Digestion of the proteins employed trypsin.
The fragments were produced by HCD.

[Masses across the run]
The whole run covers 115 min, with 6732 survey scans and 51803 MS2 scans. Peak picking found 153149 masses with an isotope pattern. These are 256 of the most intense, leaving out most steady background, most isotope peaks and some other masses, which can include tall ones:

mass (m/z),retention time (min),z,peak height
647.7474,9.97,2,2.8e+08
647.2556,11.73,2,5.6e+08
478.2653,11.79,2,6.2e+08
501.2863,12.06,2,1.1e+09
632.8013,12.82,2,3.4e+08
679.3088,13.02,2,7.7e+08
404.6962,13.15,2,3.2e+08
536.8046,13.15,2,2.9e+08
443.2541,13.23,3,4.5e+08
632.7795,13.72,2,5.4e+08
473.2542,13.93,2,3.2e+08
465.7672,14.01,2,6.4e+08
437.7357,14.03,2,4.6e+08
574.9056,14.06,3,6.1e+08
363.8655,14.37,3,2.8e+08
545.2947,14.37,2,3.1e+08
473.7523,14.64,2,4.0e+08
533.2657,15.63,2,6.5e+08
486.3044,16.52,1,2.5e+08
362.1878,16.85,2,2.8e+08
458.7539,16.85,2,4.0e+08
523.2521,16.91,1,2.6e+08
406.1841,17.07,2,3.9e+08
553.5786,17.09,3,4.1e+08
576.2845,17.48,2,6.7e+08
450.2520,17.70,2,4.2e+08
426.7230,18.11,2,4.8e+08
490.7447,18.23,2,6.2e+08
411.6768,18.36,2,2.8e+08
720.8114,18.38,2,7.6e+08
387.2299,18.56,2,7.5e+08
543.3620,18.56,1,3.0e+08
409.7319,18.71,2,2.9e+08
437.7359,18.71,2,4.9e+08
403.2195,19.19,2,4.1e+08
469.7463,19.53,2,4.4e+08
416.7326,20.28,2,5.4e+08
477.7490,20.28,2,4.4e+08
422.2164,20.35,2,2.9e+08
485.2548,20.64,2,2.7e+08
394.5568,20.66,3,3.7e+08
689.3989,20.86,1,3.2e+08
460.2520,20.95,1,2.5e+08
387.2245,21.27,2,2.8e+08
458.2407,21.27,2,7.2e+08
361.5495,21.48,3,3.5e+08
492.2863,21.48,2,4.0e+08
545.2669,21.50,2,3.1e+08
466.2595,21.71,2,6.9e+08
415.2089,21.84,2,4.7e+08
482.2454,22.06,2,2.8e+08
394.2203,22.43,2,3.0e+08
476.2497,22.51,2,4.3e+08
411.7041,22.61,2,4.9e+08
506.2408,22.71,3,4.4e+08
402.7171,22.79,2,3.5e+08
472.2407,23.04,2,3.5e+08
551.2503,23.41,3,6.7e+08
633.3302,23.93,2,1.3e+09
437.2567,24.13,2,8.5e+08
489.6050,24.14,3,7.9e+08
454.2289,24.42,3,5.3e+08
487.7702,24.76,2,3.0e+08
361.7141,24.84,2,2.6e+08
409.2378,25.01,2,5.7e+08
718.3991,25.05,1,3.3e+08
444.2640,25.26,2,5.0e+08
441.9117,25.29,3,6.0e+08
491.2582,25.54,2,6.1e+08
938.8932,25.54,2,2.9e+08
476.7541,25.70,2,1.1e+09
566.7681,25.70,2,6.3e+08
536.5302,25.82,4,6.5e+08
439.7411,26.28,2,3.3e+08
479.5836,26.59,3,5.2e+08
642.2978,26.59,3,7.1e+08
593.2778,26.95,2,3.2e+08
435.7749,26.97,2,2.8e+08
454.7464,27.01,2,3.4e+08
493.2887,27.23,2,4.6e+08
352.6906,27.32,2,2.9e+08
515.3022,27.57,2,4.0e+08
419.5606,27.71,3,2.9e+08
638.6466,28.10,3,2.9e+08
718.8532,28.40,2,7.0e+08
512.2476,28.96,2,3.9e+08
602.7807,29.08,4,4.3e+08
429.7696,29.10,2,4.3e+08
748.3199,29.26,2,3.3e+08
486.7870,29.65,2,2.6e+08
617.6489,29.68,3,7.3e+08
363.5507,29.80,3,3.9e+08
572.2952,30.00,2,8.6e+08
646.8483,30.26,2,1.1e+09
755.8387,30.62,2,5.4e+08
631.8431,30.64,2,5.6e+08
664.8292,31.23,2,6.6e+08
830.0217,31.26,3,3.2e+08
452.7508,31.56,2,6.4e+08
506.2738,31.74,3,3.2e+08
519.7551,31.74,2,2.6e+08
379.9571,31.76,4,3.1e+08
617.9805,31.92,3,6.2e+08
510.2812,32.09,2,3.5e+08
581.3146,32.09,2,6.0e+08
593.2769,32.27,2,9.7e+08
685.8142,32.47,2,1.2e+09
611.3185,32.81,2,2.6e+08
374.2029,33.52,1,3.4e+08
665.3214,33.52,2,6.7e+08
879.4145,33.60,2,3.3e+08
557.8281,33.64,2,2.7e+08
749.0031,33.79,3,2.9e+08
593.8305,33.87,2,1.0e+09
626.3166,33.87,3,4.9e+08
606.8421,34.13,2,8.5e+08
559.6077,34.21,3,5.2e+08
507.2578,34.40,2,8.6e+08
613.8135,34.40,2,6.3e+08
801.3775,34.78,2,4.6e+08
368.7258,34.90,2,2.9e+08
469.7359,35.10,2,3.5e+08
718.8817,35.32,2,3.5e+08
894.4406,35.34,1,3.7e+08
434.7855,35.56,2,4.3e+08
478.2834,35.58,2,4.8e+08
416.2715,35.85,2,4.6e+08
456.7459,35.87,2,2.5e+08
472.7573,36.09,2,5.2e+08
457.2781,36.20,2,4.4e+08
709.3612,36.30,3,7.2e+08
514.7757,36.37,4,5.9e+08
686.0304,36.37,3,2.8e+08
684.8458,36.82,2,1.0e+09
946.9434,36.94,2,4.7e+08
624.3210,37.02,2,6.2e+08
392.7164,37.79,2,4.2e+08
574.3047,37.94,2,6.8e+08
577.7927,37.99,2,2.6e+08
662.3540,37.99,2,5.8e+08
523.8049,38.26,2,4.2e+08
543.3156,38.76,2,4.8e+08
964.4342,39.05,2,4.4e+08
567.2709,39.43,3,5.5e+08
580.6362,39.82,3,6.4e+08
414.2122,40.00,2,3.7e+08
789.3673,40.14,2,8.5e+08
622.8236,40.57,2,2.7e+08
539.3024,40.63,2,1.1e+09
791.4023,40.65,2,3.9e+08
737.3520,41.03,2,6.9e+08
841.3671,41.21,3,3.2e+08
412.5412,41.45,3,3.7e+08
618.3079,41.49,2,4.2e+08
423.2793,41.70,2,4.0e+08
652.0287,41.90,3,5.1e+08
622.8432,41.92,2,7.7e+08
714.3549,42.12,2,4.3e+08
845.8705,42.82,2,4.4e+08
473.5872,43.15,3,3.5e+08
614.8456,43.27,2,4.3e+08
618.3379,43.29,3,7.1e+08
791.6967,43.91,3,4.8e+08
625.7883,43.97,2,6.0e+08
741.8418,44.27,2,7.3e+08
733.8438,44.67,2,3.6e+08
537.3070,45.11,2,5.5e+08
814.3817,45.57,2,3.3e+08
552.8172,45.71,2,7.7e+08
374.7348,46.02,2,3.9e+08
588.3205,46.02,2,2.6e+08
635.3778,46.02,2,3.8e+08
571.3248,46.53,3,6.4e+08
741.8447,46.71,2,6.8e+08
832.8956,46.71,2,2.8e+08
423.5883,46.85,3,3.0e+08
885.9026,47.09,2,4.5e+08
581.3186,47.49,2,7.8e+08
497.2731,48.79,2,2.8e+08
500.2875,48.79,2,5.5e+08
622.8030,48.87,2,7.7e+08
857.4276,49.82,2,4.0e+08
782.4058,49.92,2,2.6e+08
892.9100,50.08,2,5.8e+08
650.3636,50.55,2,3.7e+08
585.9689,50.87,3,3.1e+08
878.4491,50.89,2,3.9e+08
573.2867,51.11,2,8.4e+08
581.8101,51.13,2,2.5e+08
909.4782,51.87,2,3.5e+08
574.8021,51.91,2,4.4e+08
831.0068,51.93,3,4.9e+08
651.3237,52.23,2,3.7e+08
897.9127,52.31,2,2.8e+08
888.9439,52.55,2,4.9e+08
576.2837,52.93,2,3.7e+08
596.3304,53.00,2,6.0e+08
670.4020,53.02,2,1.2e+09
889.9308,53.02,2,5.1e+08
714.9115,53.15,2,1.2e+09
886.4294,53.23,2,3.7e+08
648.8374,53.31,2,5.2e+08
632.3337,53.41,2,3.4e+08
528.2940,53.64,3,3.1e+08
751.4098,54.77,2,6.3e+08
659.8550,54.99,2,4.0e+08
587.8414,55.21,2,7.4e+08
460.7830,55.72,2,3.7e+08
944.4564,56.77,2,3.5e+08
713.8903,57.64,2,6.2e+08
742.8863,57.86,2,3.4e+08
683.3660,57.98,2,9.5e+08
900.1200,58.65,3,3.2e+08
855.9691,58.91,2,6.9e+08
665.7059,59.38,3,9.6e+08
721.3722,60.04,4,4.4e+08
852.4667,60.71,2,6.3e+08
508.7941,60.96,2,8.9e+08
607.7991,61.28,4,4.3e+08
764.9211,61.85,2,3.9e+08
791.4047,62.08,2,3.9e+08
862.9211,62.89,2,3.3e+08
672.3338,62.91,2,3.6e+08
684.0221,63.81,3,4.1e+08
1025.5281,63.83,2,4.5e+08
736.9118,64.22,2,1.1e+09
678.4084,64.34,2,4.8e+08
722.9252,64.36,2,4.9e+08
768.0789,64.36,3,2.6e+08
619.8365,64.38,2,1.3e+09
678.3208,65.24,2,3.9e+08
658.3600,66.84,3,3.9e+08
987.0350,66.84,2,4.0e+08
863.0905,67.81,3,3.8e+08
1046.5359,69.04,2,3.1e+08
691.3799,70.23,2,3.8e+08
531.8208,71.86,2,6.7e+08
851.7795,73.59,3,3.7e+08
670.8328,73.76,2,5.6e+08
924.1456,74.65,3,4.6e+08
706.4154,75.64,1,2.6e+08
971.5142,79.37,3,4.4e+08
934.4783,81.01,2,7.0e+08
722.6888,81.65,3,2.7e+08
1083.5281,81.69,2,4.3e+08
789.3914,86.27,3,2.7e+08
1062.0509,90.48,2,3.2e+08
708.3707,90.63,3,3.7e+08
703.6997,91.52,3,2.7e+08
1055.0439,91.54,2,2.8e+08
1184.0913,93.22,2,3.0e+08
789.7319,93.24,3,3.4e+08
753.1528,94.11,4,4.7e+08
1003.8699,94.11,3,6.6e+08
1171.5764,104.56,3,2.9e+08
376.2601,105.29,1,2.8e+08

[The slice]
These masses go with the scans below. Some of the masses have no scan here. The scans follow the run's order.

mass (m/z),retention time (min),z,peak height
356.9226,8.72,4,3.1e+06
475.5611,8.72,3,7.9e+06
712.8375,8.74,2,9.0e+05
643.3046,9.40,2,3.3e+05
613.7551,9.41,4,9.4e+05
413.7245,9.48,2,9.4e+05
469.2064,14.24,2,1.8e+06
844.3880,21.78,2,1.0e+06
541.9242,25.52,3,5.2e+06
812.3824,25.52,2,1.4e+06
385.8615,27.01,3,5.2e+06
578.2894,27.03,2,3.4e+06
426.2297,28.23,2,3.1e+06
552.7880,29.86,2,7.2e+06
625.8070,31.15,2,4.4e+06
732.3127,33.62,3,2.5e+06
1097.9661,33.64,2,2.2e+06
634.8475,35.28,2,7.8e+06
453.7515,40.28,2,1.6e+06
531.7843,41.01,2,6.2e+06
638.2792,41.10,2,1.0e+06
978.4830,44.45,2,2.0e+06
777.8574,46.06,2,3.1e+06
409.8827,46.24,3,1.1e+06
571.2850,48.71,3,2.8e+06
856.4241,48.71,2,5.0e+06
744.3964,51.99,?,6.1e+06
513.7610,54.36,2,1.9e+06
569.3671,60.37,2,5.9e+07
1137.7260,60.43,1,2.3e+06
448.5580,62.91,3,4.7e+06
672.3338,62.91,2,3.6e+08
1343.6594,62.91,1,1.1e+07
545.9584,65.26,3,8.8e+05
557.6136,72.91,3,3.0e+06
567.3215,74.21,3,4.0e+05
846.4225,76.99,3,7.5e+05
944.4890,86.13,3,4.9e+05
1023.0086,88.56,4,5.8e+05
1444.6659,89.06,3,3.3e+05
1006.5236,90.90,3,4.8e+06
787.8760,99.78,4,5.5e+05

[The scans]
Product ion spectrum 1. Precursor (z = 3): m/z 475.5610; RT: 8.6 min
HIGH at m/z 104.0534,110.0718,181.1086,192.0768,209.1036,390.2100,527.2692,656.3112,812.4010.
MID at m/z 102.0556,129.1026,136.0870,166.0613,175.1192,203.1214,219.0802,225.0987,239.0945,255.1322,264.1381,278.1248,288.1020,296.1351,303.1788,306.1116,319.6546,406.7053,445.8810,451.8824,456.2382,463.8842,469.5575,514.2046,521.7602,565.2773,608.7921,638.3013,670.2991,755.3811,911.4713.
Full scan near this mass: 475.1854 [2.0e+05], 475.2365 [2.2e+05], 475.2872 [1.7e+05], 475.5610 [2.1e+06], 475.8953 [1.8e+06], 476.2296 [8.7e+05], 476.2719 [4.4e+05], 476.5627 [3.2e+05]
Fragment annotation: 110.0718 is immonium H, 209.1036 is b2, 812.4010 is y7, 527.2692 is y4, 656.3112 is y5, 104.0534 is immonium M, 390.2100 is y3, 181.1086 is a2, 175.1192 is y1, 264.1381 is y4++, 288.1020 is int(SSM-H2O), 911.4713 is y8, 451.8824 is y12+++, 406.7053 is y7++, 670.2991 is b7, 306.1116 is int(SSM), 102.0556 is immonium E, 456.2382 is y8++, 608.7921 is y11++, 319.6546 is y5-H2O++, 755.3811 is y6, 225.0987 is int(HS), 638.3013 is y5-H2O, 514.2046 is b5, 565.2773 is y10++, 521.7602 is y9++, 303.1788 is y2, 278.1248 is b3-H2O, 219.0802 is int(SM), 469.5575 is prec-H2O+++, 255.1322 is y4-H2O++, 296.1351 is b3
Suggested sequence: AHSSMVGVEHSQR (secure)

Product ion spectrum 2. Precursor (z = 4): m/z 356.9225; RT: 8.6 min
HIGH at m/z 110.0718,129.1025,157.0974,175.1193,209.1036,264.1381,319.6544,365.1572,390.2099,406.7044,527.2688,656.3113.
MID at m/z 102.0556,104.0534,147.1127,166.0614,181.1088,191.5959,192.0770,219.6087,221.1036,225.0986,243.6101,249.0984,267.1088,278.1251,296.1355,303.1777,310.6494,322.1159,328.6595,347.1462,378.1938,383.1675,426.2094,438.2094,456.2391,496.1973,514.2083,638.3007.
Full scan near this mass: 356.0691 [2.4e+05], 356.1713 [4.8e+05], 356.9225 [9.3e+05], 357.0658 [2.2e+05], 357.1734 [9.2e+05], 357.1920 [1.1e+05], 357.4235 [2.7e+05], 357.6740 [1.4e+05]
The same neutral mass as scan 1, at another charge and at about the same time. Shared peaks include scan 1's y1, y2, y3, y4, y4++, y5, y7++ and y8++.
Fragment annotation: 129.1025 is int(VG-CO), 209.1036 is b2, 110.0718 is immonium H, 406.7044 is y7++, 390.2099 is y3, 527.2688 is y4, 656.3113 is y5, 264.1381 is y4++, 365.1572 is b4-H2O, 319.6544 is y5-H2O++, 175.1193 is y1, 157.0974 is int(VG), 104.0534 is immonium M, 383.1675 is b4, 514.2083 is b5, 496.1973 is b5-H2O, 328.6595 is y5++, 102.0556 is immonium E, 296.1355 is b3, 249.0984 is int(EH-H2O), 267.1088 is int(EH), 638.3007 is y5-H2O, 181.1088 is a2, 303.1777 is y2, 456.2391 is y8++, 278.1251 is b3-H2O, 225.0986 is int(HS), 378.1938 is y6++
Suggested sequence: AHSSMVGVEHSQR (secure)

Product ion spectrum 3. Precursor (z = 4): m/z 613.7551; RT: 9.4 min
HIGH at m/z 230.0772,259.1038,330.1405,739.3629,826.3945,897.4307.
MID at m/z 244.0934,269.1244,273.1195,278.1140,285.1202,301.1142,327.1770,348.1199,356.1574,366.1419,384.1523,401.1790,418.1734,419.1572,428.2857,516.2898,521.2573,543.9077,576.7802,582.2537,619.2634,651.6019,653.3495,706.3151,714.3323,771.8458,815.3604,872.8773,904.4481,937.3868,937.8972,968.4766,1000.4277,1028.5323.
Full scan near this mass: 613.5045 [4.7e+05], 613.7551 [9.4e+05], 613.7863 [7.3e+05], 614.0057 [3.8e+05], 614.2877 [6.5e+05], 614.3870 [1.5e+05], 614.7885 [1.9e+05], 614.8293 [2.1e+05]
Fragment annotation: 230.0772 is b3, 872.8773 is y16++, 516.2898 is y5, 815.3604 is y15++, 301.1142 is b4, 653.3495 is y6, 904.4481 is y9, 273.1195 is a4, 521.2573 is y10++, 327.1770 is y6++, 714.3323 is y13++, 576.7802 is y11-NH3++, 244.0934 is int(GDA), 582.2537 is y16+++, 771.8458 is y14++, 937.3868 is y17++, 543.9077 is y15+++
Suggested sequence: GGDAYNEDSDEEQHGGHHGQGVR selected as M+1 (probable)

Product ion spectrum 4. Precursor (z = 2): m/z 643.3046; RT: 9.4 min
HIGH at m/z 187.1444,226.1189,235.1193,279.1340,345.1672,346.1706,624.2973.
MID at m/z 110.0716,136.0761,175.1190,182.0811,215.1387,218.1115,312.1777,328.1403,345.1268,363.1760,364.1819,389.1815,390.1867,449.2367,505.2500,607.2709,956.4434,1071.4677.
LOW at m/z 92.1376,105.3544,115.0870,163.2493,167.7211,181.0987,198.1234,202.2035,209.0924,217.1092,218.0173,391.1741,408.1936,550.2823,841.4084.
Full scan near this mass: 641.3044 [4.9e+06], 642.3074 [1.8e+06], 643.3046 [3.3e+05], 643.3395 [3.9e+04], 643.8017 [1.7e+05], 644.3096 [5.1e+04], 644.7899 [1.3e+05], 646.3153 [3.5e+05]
Fragment annotation: 187.1444 is a2, 1071.4677 is y8, 449.2367 is y3, 110.0716 is immonium H, 175.1190 is y1, 215.1387 is b2, 136.0761 is immonium Y, 956.4434 is y7, 312.1777 is y2, 550.2823 is y4, 841.4084 is y6
Suggested sequence: TIDDYQTHHR (probable)

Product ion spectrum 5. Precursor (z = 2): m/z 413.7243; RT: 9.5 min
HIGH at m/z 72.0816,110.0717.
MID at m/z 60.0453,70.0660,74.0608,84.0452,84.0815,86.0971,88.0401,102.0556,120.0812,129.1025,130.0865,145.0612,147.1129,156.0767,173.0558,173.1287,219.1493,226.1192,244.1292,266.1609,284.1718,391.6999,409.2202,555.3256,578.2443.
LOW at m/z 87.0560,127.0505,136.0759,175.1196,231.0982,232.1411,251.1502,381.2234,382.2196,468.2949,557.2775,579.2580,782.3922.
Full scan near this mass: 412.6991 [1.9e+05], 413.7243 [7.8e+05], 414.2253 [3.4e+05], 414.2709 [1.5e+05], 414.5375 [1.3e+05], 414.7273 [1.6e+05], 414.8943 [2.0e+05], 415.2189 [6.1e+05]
Fragment annotation: 72.0816 is immonium V, 110.0717 is immonium H, 555.3256 is y5, 86.0971 is immonium L/I, 84.0815 is immonium K-NH3, 129.1025 is y1-H2O, 284.1718 is y2, 147.1129 is y1, 130.0865 is y1-NH3, 173.0558 is b2, 60.0453 is immonium S, 266.1609 is y2-H2O, 88.0401 is a1, 409.2202 is int(SAIH), 244.1292 is a3, 145.0612 is a2, 251.1502 is int(IH), 468.2949 is y4
Suggested sequence: DGVSAIHK (secure)

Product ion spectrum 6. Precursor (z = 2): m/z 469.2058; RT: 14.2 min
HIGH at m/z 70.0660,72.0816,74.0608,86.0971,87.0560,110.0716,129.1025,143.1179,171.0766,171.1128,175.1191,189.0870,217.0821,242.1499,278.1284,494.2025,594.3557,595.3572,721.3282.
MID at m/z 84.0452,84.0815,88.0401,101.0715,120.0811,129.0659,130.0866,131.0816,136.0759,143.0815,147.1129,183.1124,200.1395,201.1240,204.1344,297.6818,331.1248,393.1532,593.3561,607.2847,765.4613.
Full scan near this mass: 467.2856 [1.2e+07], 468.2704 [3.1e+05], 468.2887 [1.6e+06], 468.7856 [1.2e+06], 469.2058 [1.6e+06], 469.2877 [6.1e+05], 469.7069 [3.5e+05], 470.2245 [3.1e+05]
Fragment annotation: 86.0971 is immonium L/I, 278.1284 is y2, 74.0608 is a1, 87.0560 is immonium N, 217.0821 is b2, 494.2025 is y4, 189.0870 is a2, 175.1191 is y1, 721.3282 is y6, 393.1532 is y3, 607.2847 is y5, 88.0401 is immonium D, 331.1248 is b3
Suggested sequence: TDNLTDCR (secure)

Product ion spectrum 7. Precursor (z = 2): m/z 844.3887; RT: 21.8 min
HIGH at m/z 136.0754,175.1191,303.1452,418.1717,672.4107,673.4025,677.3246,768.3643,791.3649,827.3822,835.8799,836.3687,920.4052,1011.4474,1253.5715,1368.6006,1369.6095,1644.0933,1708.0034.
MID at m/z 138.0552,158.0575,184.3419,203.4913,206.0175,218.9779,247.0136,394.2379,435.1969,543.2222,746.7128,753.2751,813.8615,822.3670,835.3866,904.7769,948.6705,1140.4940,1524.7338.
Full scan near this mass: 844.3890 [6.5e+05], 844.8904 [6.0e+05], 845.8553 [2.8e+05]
Fragment annotation: 175.1191 is y1, 835.8799 is prec-NH3++, 136.0754 is immonium Y, 303.1452 is b2-NH3, 418.1717 is b3-NH3, 768.3643 is y6, 1369.6095 is y11 M+1, 677.3246 is b5, 1368.6006 is y11, 1253.5715 is y10, 920.4052 is b7, 1011.4474 is y8, 791.3649 is b6, 1140.4940 is y9, 835.3866 is prec-H2O++, 435.1969 is b3
Suggested sequence: YRDLENEYNSTQR (secure)

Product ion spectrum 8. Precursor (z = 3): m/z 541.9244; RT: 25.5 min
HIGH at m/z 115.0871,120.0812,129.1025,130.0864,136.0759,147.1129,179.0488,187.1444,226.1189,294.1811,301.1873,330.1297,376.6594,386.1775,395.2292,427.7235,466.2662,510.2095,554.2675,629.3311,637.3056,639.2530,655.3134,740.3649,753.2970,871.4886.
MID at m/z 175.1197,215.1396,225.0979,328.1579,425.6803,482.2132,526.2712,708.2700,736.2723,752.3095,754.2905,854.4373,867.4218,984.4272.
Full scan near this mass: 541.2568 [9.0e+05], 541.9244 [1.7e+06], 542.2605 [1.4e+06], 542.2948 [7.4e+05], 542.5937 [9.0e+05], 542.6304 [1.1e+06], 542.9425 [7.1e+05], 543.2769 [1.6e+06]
Fragment annotation: 753.2970 is b6-NH3, 129.1025 is y1-H2O, 120.0812 is immonium F, 136.0759 is immonium Y, 629.3311 is y5, 147.1129 is y1, 294.1811 is y2, 226.1189 is int(PQ), 466.2662 is y4, 130.0864 is y1-NH3, 510.2095 is b4-NH3, 395.2292 is y3, 740.3649 is y6-NH3, 639.2530 is b5-NH3, 376.6594 is b6-H2O++, 427.7235 is y7++, 854.4373 is y7, 225.0979 is b2-H2O, 425.6803 is b7-NH3++, 752.3095 is b6-H2O
Suggested sequence: QNFHENPQYATFK (secure)
Another precursor seems to contribute: RGDGPATVDDVLKPGK, 3+, precursor 542.29. Ions: 301.1873 is y3, 386.1775 is b4, 554.2675 is b6, 655.3134 is b7, 871.4886 is y8

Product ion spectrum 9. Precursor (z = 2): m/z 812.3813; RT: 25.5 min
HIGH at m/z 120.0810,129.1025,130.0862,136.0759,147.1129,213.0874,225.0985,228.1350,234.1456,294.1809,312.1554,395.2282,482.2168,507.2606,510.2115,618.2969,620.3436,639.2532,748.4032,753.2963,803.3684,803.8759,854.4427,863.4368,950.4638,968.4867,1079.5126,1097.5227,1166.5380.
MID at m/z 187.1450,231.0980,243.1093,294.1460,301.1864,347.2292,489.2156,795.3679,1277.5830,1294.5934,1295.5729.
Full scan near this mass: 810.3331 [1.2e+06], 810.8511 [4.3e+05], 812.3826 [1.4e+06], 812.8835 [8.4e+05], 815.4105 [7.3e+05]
The same neutral mass as scan 8, at another charge and at about the same time. The peaks in common include scan 8's y1, y2, y3 and y7.
Fragment annotation: 753.2963 is b6-NH3, 950.4638 is y8-H2O, 129.1025 is y1-H2O, 803.8759 is prec-NH3++, 136.0759 is immonium Y, 147.1129 is y1, 968.4867 is y8, 1079.5126 is y9-H2O, 120.0810 is immonium F, 803.3684 is prec-H2O++, 294.1809 is y2, 854.4427 is y7, 1097.5227 is y9, 639.2532 is b5-NH3, 510.2115 is b4-NH3, 395.2282 is y3, 225.0985 is b2-H2O, 130.0862 is y1-NH3, 489.2156 is b8-H2O++, 243.1093 is b2
Suggested sequence: QNFHENPQYATFK (secure)

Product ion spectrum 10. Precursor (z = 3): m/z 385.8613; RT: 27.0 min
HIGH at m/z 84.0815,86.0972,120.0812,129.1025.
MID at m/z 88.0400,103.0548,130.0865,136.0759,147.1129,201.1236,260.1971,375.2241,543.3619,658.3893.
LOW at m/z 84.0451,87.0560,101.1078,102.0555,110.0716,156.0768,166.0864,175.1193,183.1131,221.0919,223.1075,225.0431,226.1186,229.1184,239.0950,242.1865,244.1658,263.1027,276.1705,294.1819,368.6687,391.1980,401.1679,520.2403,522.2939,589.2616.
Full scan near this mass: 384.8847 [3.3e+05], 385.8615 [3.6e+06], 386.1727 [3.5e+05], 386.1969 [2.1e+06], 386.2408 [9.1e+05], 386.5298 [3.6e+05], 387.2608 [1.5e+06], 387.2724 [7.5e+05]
Fragment annotation: 120.0812 is immonium F, 86.0972 is immonium L/I, 129.1025 is y1-H2O, 84.0815 is immonium K-NH3, 147.1129 is y1, 260.1971 is y2, 130.0865 is y1-NH3, 375.2241 is y3, 88.0400 is immonium D, 201.1236 is int(DL-CO), 84.0451 is immonium E-H2O, 522.2939 is y4, 229.1184 is int(DL), 87.0560 is immonium N, 276.1705 is b2, 520.2403 is b4, 391.1980 is b3, 102.0555 is immonium E, 263.1027 is int(FD), 242.1865 is y2-H2O, 101.1078 is immonium K
Suggested sequence: FKDENFDLK (secure)

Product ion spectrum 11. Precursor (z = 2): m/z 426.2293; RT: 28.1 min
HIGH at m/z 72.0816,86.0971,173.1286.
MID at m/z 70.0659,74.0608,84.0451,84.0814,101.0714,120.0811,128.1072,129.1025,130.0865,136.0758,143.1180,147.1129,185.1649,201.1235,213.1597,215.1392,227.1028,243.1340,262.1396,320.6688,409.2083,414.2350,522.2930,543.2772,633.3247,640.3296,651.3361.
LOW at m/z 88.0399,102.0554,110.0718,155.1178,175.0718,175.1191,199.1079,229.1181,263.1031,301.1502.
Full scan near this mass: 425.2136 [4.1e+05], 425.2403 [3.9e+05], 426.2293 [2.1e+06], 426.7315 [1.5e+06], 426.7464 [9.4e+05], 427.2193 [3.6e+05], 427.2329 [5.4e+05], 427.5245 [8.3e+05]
Fragment annotation: 173.1286 is a2, 86.0971 is immonium L/I, 72.0816 is immonium V, 201.1235 is b2, 409.2083 is y3, 147.1129 is y1, 262.1396 is y2, 120.0811 is immonium F, 129.1025 is y1-H2O, 651.3361 is y5, 74.0608 is a1, 84.0814 is immonium K-NH3, 215.1392 is int(EI-CO), 243.1340 is int(EI), 84.0451 is immonium E-H2O, 130.0865 is y1-NH3, 522.2930 is y4, 633.3247 is y5-H2O, 102.0554 is immonium E, 263.1031 is int(FD), 229.1181 is int(VE), 88.0399 is immonium D
Suggested sequence: TVEIFDK (probable)

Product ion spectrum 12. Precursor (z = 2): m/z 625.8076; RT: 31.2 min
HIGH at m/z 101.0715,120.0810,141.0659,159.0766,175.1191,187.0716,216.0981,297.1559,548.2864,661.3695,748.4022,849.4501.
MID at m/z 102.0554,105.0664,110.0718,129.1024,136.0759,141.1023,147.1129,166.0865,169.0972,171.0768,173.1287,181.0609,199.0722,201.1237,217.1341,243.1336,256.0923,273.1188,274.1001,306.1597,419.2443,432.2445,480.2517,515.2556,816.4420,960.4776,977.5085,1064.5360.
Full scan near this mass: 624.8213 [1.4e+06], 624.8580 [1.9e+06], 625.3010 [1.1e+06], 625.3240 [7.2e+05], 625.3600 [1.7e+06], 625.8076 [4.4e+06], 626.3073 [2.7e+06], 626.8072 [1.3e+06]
Fragment annotation: 849.4501 is y7, 748.4022 is y6, 187.0716 is b2, 159.0766 is a2, 101.0715 is immonium Q, 216.0981 is int(SQ), 175.1191 is y1, 548.2864 is y4, 661.3695 is y5, 419.2443 is y3, 1064.5360 is y9, 306.1597 is y2, 173.1287 is int(SL-CO), 102.0554 is immonium E, 243.1336 is int(LE), 977.5085 is y8, 201.1237 is int(SL), 256.0923 is b3-H2O, 960.4776 is y8-NH3, 480.2517 is y8-H2O++, 274.1001 is b3
Suggested sequence: GESQTSLEIMR (secure)

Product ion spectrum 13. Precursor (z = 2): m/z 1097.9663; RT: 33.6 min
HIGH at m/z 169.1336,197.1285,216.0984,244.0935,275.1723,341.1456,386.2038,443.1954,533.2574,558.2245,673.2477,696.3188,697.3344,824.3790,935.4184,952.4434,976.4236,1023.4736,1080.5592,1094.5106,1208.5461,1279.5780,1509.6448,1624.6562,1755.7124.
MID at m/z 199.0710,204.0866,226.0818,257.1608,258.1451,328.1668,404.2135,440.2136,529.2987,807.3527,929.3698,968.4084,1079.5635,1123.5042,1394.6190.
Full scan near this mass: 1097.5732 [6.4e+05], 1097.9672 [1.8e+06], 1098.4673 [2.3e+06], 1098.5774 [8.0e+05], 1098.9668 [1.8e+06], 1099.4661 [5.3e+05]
Fragment annotation: 169.1336 is int(PV-CO), 696.3188 is y5, 197.1285 is int(PV), 1755.7124 is y15, 1023.4736 is y8, 341.1456 is b3, 443.1954 is int(PVMD), 244.0935 is b2, 1208.5461 is y10, 533.2574 is y4, 976.4236 is y17++, 952.4434 is y7, 824.3790 is y6, 1094.5106 is y9, 673.2477 is int(PVMDDD), 935.4184 is y7-NH3, 216.0984 is a2, 386.2038 is y3-H2O, 1509.6448 is y13, 558.2245 is int(PVMDD), 275.1723 is y2, 1394.6190 is y12, 807.3527 is y6-NH3, 440.2136 is b4, 328.1668 is int(PVM), 404.2135 is y3, 258.1451 is y2-NH3, 226.0818 is b2-H2O, 257.1608 is y2-H2O
Suggested sequence: NEPVMDDDANAAQQYEEQK (secure)

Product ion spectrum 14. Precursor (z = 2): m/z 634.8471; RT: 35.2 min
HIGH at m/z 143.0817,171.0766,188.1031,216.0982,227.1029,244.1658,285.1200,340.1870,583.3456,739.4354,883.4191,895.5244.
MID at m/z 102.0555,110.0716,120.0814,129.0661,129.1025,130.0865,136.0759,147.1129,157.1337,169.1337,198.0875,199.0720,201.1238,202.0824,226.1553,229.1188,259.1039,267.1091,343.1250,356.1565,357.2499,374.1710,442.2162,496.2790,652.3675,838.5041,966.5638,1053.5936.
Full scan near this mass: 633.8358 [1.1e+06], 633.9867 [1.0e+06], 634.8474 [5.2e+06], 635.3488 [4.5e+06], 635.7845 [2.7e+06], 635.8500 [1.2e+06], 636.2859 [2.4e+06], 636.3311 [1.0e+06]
Fragment annotation: 583.3456 is y5, 216.0982 is b2, 244.1658 is y2, 188.1031 is a2, 739.4354 is y7, 895.5244 is y9, 340.1870 is int(PEL), 227.1029 is int(PE), 285.1200 is b3-H2O, 147.1129 is y1, 129.1025 is y1-H2O, 357.2499 is y3, 1053.5936 is y11, 198.0875 is b2-H2O, 966.5638 is y10, 199.0720 is b2-NH3, 356.1565 is b4-H2O, 226.1553 is y2-H2O, 129.0661 is int(AG), 102.0555 is immonium E, 130.0865 is y1-NH3, 374.1710 is b4, 838.5041 is y8
Suggested sequence: NTSAGVGVPELPK (secure)

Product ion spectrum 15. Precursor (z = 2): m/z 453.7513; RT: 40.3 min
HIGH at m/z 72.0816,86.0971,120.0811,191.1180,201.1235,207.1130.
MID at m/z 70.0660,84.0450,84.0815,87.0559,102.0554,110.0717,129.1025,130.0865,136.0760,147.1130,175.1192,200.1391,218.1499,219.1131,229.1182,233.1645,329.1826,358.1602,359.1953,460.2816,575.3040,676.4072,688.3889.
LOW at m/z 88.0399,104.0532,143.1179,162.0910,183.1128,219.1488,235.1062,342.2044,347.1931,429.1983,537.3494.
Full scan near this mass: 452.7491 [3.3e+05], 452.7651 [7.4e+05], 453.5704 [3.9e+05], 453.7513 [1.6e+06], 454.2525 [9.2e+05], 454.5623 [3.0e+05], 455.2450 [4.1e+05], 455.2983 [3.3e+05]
Fragment annotation: 120.0811 is immonium F, 86.0971 is immonium L/I, 191.1180 is a2, 201.1235 is y2-NH3, 688.3889 is y6, 218.1499 is y2, 147.1130 is y1, 575.3040 is y5, 84.0815 is immonium K-NH3, 129.1025 is y1-H2O, 229.1182 is int(ID), 219.1131 is b2, 130.0865 is y1-NH3, 460.2816 is y4, 329.1826 is y3-H2O, 102.0554 is immonium E, 358.1602 is int(DLE), 84.0450 is immonium E-H2O, 200.1391 is y2-H2O, 88.0399 is immonium D, 429.1983 is int(DLEA), 347.1931 is y3, 342.2044 is int(IDL)
Suggested sequence: AFIDLEAK (secure)

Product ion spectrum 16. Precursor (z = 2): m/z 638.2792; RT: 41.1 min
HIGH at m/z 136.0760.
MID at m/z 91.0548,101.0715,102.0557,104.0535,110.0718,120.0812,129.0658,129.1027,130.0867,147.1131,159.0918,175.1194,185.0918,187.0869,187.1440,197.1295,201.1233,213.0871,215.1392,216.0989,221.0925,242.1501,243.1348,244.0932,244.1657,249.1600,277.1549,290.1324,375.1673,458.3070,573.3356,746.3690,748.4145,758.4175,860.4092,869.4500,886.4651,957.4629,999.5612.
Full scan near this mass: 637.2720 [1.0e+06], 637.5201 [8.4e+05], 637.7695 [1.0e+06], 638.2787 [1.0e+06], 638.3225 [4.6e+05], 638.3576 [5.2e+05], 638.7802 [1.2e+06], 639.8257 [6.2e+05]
Fragment annotation: 136.0760 is immonium Y, 147.1131 is y1, 104.0535 is immonium M, 129.1027 is y1-H2O, 102.0557 is immonium E, 130.0867 is y1-NH3, 221.0925 is b2
Suggested sequence: YGENEIEMYK (uncertain)

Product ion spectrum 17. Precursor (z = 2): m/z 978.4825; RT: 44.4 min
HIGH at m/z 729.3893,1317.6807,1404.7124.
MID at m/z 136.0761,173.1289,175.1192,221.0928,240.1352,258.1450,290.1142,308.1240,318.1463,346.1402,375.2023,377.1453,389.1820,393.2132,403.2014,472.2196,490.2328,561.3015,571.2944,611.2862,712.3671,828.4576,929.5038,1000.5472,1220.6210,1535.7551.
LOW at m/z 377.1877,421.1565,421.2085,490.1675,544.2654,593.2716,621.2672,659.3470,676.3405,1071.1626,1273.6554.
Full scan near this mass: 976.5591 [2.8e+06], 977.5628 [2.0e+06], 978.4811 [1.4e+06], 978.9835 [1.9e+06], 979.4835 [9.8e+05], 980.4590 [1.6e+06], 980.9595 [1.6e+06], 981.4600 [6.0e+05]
Fragment annotation: 1317.6807 is y13, 729.3893 is y7, 1404.7124 is y14, 1000.5472 is y10, 1535.7551 is y15, 929.5038 is y9, 290.1142 is b3-H2O, 308.1240 is b3, 561.3015 is y5, 136.0761 is immonium Y, 1220.6210 is y12, 393.2132 is a4, 221.0928 is b2, 389.1820 is int(PGYA), 490.2328 is int(PGYAT), 318.1463 is int(PGY), 828.4576 is y8, 403.2014 is b4-H2O, 175.1192 is y1, 258.1450 is int(GSI), 240.1352 is int(GSI-H2O), 712.3671 is y7-NH3, 421.2085 is b4, 659.3470 is y13++, 621.2672 is b6-H2O
Suggested sequence: YGSIMSPGYATVPAPTTSR (secure)

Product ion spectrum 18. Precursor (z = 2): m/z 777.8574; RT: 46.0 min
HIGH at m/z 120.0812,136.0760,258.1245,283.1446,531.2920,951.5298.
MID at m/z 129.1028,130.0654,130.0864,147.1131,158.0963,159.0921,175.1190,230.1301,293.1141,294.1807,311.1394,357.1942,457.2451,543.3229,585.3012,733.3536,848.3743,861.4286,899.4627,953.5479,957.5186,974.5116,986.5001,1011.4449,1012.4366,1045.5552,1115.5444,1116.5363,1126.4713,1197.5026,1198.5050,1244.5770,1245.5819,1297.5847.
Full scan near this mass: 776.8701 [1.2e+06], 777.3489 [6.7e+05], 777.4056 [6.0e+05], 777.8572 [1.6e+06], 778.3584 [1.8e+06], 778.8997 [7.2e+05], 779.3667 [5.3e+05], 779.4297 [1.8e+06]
Fragment annotation: 283.1446 is a2, 136.0760 is immonium Y, 120.0812 is immonium F, 311.1394 is b2, 986.5001 is y8, 1245.5819 is y10 M+1, 457.2451 is y3, 294.1807 is y2, 1244.5770 is y10, 147.1131 is y1, 1115.5444 is y9, 129.1028 is y1-H2O, 899.4627 is y7, 293.1141 is int(YE), 585.3012 is y4, 130.0864 is y1-NH3
Suggested sequence: FYEESSNLQYFK (secure)

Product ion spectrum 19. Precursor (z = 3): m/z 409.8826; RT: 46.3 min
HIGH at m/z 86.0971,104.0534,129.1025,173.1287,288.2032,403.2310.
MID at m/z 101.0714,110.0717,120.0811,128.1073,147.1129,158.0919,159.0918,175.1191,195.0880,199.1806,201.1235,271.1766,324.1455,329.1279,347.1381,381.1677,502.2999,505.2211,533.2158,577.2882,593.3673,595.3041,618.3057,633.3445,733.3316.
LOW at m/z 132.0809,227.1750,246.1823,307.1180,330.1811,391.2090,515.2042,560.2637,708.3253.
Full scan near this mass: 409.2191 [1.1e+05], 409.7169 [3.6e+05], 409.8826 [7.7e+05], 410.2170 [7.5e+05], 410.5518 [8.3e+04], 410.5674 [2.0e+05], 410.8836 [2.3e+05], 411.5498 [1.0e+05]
Fragment annotation: 288.2032 is y2, 86.0971 is immonium L/I, 104.0534 is immonium M, 403.2310 is y3, 175.1191 is y1, 324.1455 is b2, 159.0918 is immonium W, 502.2999 is y4, 110.0717 is immonium H, 381.1677 is b3, 577.2882 is b5-H2O, 158.0919 is y1-NH3, 195.0880 is int(HG), 271.1766 is y2-NH3, 595.3041 is b5, 633.3445 is y5, 708.3253 is b6-H2O
Suggested sequence: WHGLTMVDIR (secure)

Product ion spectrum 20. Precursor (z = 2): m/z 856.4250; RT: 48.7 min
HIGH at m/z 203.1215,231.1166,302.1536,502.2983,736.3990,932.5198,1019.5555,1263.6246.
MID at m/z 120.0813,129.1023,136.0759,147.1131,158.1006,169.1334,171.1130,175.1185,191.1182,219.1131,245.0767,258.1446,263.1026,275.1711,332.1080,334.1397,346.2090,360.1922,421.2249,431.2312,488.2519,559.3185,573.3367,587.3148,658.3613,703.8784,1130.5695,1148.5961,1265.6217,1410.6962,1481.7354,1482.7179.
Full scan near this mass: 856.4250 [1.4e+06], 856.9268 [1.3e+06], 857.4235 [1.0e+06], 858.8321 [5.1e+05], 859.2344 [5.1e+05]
Fragment annotation: 203.1215 is a2, 231.1166 is b2, 932.5198 is y9, 302.1536 is b3, 502.2983 is y5, 1019.5555 is y10, 736.3990 is y7, 1263.6246 is y12, 573.3367 is y6, 346.2090 is y3, 120.0813 is immonium F, 1148.5961 is y11, 1481.7354 is y14, 1410.6962 is y13, 191.1182 is int(AF-CO), 334.1397 is int(AFD), 263.1026 is int(FD), 332.1080 is int(DES), 129.1023 is y1-H2O, 245.0767 is int(DE), 147.1131 is y1, 488.2519 is int(PVYAG), 136.0759 is immonium Y, 258.1446 is y2-NH3, 360.1922 is int(PVY), 219.1131 is int(AF), 275.1711 is y2, 431.2312 is int(PVYA), 171.1130 is int(VA)
Suggested sequence: MVAFDESPVYAGVAQK (secure)

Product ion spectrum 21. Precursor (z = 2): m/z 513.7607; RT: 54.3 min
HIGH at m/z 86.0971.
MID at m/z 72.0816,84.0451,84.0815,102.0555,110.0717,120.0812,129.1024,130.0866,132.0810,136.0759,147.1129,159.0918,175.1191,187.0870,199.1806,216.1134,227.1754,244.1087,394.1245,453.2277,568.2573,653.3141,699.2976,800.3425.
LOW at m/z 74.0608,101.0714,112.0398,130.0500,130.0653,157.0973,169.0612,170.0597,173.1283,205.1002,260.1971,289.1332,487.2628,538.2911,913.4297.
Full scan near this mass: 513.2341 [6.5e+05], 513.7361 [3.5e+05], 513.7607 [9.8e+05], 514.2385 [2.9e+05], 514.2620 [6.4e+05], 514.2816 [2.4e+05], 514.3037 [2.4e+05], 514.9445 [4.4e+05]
Fragment annotation: 86.0971 is immonium L/I, 800.3425 is y6, 199.1806 is a2, 120.0812 is immonium F, 453.2277 is y3, 175.1191 is y1, 227.1754 is b2, 568.2573 is y4, 699.2976 is y5, 913.4297 is y7, 74.0608 is immonium T, 289.1332 is y2-NH3
Suggested sequence: ILTMDFMR (secure)

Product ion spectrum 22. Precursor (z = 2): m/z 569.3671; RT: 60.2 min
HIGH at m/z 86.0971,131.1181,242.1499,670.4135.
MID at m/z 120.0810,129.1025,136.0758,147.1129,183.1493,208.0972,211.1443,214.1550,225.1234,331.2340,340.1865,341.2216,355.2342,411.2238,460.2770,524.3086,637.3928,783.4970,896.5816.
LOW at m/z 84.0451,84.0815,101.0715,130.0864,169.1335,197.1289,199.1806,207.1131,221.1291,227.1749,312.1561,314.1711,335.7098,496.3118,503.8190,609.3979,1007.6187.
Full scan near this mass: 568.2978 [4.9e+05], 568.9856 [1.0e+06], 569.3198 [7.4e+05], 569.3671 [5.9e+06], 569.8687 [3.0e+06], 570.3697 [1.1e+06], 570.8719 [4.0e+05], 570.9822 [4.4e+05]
Fragment annotation: 86.0971 is immonium L/I, 242.1499 is b2, 670.4135 is y6, 411.2238 is int(PLEA), 896.5816 is y8, 783.4970 is y7, 225.1234 is b2-NH3, 340.1865 is int(PLE), 524.3086 is int(PLEAI), 355.2342 is b3, 211.1443 is int(LP), 147.1129 is y1, 214.1550 is a2, 183.1493 is int(LP-CO), 129.1025 is y1-H2O, 331.2340 is y3, 460.2770 is y4, 84.0451 is immonium E-H2O, 84.0815 is immonium K-NH3, 335.7098 is y6++, 503.8190 is y9-H2O++, 130.0864 is y1-NH3, 1007.6187 is y9-NH3, 101.0715 is immonium Q, 227.1749 is int(IL), 199.1806 is int(IL-CO), 314.1711 is int(LEA)
Suggested sequence: LQILPLEAIK (secure)

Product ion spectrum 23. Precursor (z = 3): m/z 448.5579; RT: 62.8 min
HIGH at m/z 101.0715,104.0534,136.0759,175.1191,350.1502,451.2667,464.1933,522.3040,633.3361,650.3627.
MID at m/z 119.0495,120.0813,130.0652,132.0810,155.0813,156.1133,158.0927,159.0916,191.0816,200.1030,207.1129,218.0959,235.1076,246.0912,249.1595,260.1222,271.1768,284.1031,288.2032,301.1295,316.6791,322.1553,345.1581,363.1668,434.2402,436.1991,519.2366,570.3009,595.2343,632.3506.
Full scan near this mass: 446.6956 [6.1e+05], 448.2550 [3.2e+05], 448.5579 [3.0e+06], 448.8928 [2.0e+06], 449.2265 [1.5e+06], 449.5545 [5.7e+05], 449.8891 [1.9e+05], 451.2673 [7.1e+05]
Fragment annotation: 136.0759 is immonium Y, 464.1933 is b3, 350.1502 is b2, 522.3040 is y4, 650.3627 is y5, 175.1191 is y1, 633.3361 is y5-NH3, 101.0715 is immonium Q, 104.0534 is immonium M, 451.2667 is y3, 322.1553 is a2, 288.2032 is y2, 271.1768 is y2-NH3, 301.1295 is int(WN), 159.0916 is immonium W, 207.1129 is int(AY-CO), 235.1076 is int(AY), 595.2343 is b4, 158.0927 is y1-NH3, 345.1581 is int(NMV), 434.2402 is y3-NH3, 246.0912 is int(NM), 200.1030 is int(QA), 363.1668 is int(QAY), 218.0959 is int(NM-CO), 436.1991 is a3
Suggested sequence: YWNMVQAYLR (secure)

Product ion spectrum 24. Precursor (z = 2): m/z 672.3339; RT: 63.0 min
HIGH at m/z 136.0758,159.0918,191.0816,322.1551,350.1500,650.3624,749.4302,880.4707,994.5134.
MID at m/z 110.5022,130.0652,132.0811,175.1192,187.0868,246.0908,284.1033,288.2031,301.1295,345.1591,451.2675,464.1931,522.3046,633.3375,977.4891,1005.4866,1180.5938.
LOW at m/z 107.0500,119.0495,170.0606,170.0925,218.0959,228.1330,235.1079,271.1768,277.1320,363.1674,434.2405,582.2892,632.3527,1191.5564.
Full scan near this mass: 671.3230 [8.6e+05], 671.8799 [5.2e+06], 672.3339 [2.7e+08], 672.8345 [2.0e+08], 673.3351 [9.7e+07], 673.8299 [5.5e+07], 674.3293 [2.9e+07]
The same neutral mass as scan 23, in a different charge state and at about the same time. Shared peaks include that scan's b2, b3, y1, y2, y3, y4 and y5.
Fragment annotation: 994.5134 is y8, 136.0758 is immonium Y, 322.1551 is a2, 749.4302 is y6, 650.3624 is y5, 350.1500 is b2, 880.4707 is y7, 159.0918 is immonium W, 464.1931 is b3, 175.1192 is y1, 522.3046 is y4, 301.1295 is int(WN), 977.4891 is y8-NH3, 345.1591 is int(NMV), 451.2675 is y3, 246.0908 is int(NM), 633.3375 is y5-NH3, 1180.5938 is y9, 288.2031 is y2, 218.0959 is int(NM-CO), 271.1768 is y2-NH3, 434.2405 is y3-NH3, 228.1330 is int(VQ), 582.2892 is y9-NH3++, 235.1079 is int(AY), 363.1674 is int(QAY)
Suggested sequence: YWNMVQAYLR (secure)

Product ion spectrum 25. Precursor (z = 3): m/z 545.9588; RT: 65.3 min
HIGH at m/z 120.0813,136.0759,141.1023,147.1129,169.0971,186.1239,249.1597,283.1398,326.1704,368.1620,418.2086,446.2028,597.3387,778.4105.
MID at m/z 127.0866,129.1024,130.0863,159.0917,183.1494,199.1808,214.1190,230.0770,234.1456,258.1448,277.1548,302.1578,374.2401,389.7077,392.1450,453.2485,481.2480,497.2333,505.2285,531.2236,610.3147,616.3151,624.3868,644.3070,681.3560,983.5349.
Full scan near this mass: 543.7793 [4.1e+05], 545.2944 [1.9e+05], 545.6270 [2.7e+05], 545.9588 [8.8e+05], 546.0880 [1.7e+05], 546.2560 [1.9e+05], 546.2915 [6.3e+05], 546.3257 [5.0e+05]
Fragment annotation: 186.1239 is a2, 597.3387 is y10++, 147.1129 is y1, 326.1704 is int(PLD), 129.1024 is y1-H2O, 624.3868 is y5, 258.1448 is y2-NH3, 983.5349 is y8, 374.2401 is y3, 130.0863 is y1-NH3, 214.1190 is b2
Suggested sequence: NVDNPLDLMHLVQK (secure)

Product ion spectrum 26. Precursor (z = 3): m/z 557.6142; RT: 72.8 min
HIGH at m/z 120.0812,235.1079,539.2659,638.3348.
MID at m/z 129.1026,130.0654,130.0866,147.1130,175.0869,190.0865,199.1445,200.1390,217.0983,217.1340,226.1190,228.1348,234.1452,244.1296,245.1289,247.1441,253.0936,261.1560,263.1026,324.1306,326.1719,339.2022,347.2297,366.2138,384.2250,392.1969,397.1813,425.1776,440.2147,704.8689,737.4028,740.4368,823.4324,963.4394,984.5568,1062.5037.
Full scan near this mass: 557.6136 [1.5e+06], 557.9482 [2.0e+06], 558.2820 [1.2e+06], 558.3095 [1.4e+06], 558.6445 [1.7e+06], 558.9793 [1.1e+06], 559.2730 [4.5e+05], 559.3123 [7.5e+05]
Fragment annotation: 235.1079 is a2, 120.0812 is immonium F, 129.1026 is y1-H2O, 234.1452 is y2, 984.5568 is y8, 147.1130 is y1, 347.2297 is y3, 425.1776 is int(TADH), 130.0866 is y1-NH3, 263.1026 is b2, 704.8689 is y12++, 245.1289 is int(PF), 253.0936 is int(DH), 217.1340 is int(PF-CO), 247.1441 is int(FV), 740.4368 is y6, 324.1306 is int(ADH)
Suggested sequence: DFTADHPFFFVLSK (probable)
Another precursor seems to contribute: QVGVPLDNIVVFMNK, 3+, precursor 558.31. Ions: 228.1348 is b2, 261.1560 is y2, 384.2250 is b4, 392.1969 is y3, 539.2659 is y4, 638.3348 is y5, 737.4028 is y6, 823.4324 is b8

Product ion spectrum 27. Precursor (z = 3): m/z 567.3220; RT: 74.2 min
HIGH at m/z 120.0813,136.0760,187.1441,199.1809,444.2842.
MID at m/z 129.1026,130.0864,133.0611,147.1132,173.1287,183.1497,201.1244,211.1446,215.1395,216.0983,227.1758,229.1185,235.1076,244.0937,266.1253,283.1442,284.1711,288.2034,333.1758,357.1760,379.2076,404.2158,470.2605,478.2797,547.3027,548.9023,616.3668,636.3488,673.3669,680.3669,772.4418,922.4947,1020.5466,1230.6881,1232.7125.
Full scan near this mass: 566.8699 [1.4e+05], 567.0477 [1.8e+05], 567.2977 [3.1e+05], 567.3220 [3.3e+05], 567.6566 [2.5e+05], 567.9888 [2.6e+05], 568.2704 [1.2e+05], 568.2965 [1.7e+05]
Fragment annotation: 120.0813 is immonium F, 199.1809 is a2, 147.1132 is y1, 129.1026 is y1-H2O, 130.0864 is y1-NH3, 227.1758 is b2, 284.1711 is y2, 673.3669 is y5, 1020.5466 is y8, 1230.6881 is y10, 357.1760 is int(LDQ), 772.4418 is y6, 470.2605 is b4
Suggested sequence: ILDQPLFTVFLEHK (secure)
Another precursor seems to contribute: HQLVSAFTLNTMELIYAGEK, 4+, precursor 567.05. Ions: 266.1253 is b2, 333.1758 is y3, 379.2076 is b3, 404.2158 is y4, 478.2797 is b4, 636.3488 is b6

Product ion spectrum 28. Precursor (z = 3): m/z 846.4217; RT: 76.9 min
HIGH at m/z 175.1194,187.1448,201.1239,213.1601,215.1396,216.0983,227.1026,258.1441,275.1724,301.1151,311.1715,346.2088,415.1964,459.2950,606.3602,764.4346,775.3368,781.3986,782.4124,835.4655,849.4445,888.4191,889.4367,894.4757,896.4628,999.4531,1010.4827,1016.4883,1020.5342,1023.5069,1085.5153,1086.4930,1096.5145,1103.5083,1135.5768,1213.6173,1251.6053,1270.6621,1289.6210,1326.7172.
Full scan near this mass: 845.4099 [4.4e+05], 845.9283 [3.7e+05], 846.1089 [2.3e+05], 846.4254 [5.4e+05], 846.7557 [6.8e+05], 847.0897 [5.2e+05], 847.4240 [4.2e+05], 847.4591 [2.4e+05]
Fragment annotation: 888.4191 is b8, 764.4346 is y7, 1135.5768 is y11, 1096.5145 is b20++, 1103.5083 is b10, 1085.5153 is b10-H2O, 775.3368 is b7, 346.2088 is y3, 606.3602 is y5, 1016.4883 is b9, 835.4655 is y8, 1020.5342 is y10, 216.0983 is int(QS), 1086.4930 is b10-NH3, 415.1964 is int(WLD), 275.1724 is y2, 258.1441 is y2-NH3, 301.1151 is int(DGQ), 459.2950 is y4, 999.4531 is b9-NH3
Suggested sequence: TTSHFSNIQSWLDGQASAFLAQK (secure)

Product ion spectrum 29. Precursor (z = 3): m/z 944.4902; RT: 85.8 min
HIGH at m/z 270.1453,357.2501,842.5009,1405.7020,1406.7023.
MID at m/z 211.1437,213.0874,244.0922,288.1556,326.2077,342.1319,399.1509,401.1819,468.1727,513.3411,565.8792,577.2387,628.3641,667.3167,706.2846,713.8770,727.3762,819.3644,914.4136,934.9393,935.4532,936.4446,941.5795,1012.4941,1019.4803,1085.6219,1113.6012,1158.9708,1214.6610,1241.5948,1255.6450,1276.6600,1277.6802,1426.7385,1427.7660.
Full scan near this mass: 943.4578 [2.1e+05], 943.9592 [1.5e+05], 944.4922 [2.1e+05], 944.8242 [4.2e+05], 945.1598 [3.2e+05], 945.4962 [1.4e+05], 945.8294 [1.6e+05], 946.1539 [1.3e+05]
Fragment annotation: 357.2501 is y3, 1406.7023 is b12 M+1, 1405.7020 is b12, 270.1453 is b3-H2O, 842.5009 is y8, 513.3411 is y5, 1426.7385 is y14, 288.1556 is b3, 213.0874 is int(PD), 1276.6600 is b11, 1085.6219 is y11, 342.1319 is int(EPD), 713.8770 is y14++, 628.3641 is y6, 577.2387 is int(EHFY), 1113.6012 is b10, 1214.6610 is y12, 211.1437 is int(PI), 399.1509 is int(PDEG)
Suggested sequence: SSIVSLIEHFYEPDEGSVTLDGVPIK (probable)

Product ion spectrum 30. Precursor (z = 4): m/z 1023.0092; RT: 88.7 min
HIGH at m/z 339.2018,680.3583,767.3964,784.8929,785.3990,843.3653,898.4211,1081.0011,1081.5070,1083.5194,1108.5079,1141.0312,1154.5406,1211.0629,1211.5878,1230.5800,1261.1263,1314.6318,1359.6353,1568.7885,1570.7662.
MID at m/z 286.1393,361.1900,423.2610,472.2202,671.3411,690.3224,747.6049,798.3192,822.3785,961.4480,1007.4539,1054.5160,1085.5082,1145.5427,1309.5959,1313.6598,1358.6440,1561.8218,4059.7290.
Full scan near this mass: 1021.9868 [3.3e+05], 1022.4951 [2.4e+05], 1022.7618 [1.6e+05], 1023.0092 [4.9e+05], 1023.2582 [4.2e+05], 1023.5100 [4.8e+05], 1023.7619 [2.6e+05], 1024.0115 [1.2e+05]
Fragment annotation: 1568.7885 is y13, 1230.5800 is y10, 339.2018 is int(PLQ), 1083.5194 is y9, 785.3990 is y13++ M+1, 1081.5070 is b21++ M+1, 784.8929 is y13++, 767.3964 is y6, 898.4211 is y7, 1211.0629 is b23++, 680.3583 is y5, 1108.5079 is b11, 1081.0011 is b21++, 1154.5406 is b22++, 1358.6440 is y11, 1007.4539 is b10, 1145.5427 is b22-H2O++, 690.3224 is b7-H2O, 822.3785 is b8, 423.2610 is y3
Suggested sequence: FPGSFTANNATPIFLGHGTDDFLVPLQFGQMSEQYIK selected as M+1 (probable)

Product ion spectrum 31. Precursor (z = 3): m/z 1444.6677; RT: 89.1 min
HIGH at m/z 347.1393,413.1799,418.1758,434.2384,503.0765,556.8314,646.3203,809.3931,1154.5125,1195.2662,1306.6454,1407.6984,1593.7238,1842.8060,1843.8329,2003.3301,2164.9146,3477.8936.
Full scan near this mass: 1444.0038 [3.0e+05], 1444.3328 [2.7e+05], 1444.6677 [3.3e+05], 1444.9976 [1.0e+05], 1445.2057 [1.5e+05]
Fragment annotation: 418.1758 is b4, 2164.9146 is y17, 347.1393 is b3, 646.3203 is y5, 1842.8060 is y31++, 434.2384 is y3, 809.3931 is y6, 413.1799 is int(PEW)
Suggested sequence: SC[+57.0215]VALNPVVNIATMHDITDIPEWC[+57.0215]YFEGTGEYPDWTK selected as M+3 (uncertain)

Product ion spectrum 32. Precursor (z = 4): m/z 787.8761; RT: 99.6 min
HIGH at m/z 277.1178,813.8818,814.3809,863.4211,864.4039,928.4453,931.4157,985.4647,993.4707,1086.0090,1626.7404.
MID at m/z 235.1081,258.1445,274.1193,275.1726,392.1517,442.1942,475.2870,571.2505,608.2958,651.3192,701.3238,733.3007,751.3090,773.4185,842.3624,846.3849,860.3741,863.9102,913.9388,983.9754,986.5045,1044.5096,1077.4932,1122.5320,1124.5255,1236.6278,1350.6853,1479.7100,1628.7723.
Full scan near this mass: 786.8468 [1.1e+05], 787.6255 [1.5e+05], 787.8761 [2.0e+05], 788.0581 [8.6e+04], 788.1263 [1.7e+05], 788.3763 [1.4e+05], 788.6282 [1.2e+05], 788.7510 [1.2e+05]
Fragment annotation: 814.3809 is y13++ M+1, 864.4039 is b8, 813.8818 is y13++, 1626.7404 is y13, 985.4647 is y8, 277.1178 is int(FE), 863.4211 is y14++, 1086.0090 is y19++, 1122.5320 is y9, 1077.4932 is y19-NH3++, 913.9388 is y15++, 258.1445 is y2-NH3, 733.3007 is b7-H2O, 475.2870 is y4, 846.3849 is b8-H2O, 751.3090 is b7, 235.1081 is int(FS), 983.9754 is y17-H2O++, 275.1726 is y2
Suggested sequence: ALFSGDC[+57.0215]ILGEGTTVFEDLHDYMTSLQK selected as M+1 (probable)

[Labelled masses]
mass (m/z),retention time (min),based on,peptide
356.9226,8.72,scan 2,AHSSMVGVEHSQR
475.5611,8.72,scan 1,AHSSMVGVEHSQR
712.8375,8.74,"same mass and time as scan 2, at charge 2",AHSSMVGVEHSQR
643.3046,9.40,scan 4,TIDDYQTHHR
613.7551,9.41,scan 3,GGDAYNEDSDEEQHGGHHGQGVR selected as M+1
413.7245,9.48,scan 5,DGVSAIHK
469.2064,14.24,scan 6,TDNLTDCR
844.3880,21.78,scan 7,YRDLENEYNSTQR
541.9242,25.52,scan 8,QNFHENPQYATFK
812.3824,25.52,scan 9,QNFHENPQYATFK
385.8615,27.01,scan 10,FKDENFDLK
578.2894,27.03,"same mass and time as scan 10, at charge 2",FKDENFDLK
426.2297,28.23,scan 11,TVEIFDK
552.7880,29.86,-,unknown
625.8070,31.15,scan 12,GESQTSLEIMR
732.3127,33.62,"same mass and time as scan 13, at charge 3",NEPVMDDDANAAQQYEEQK
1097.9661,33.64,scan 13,NEPVMDDDANAAQQYEEQK
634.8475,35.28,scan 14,NTSAGVGVPELPK
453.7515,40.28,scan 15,AFIDLEAK
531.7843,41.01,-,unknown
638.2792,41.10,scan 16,YGENEIEMYK (only a guess)
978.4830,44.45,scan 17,YGSIMSPGYATVPAPTTSR
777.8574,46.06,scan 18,FYEESSNLQYFK
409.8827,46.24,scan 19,WHGLTMVDIR
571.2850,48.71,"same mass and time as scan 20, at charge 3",MVAFDESPVYAGVAQK
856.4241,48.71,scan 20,MVAFDESPVYAGVAQK
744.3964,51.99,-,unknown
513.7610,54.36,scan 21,ILTMDFMR
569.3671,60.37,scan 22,LQILPLEAIK
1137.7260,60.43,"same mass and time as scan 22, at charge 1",LQILPLEAIK
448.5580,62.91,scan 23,YWNMVQAYLR
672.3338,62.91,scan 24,YWNMVQAYLR
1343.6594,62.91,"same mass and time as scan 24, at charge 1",YWNMVQAYLR
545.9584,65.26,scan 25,NVDNPLDLMHLVQK
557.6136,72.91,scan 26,DFTADHPFFFVLSK
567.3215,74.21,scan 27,ILDQPLFTVFLEHK
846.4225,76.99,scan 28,TTSHFSNIQSWLDGQASAFLAQK
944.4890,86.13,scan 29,SSIVSLIEHFYEPDEGSVTLDGVPIK
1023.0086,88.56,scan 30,FPGSFTANNATPIFLGHGTDDFLVPLQFGQMSEQYIK selected as M+1
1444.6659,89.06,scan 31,SC[+57.0215]VALNPVVNIATMHDITDIPEWC[+57.0215]YFEGTGEYPDWTK selected as M+3 (uncertain)
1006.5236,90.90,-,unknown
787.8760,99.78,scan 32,ALFSGDC[+57.0215]ILGEGTTVFEDLHDYMTSLQK selected as M+1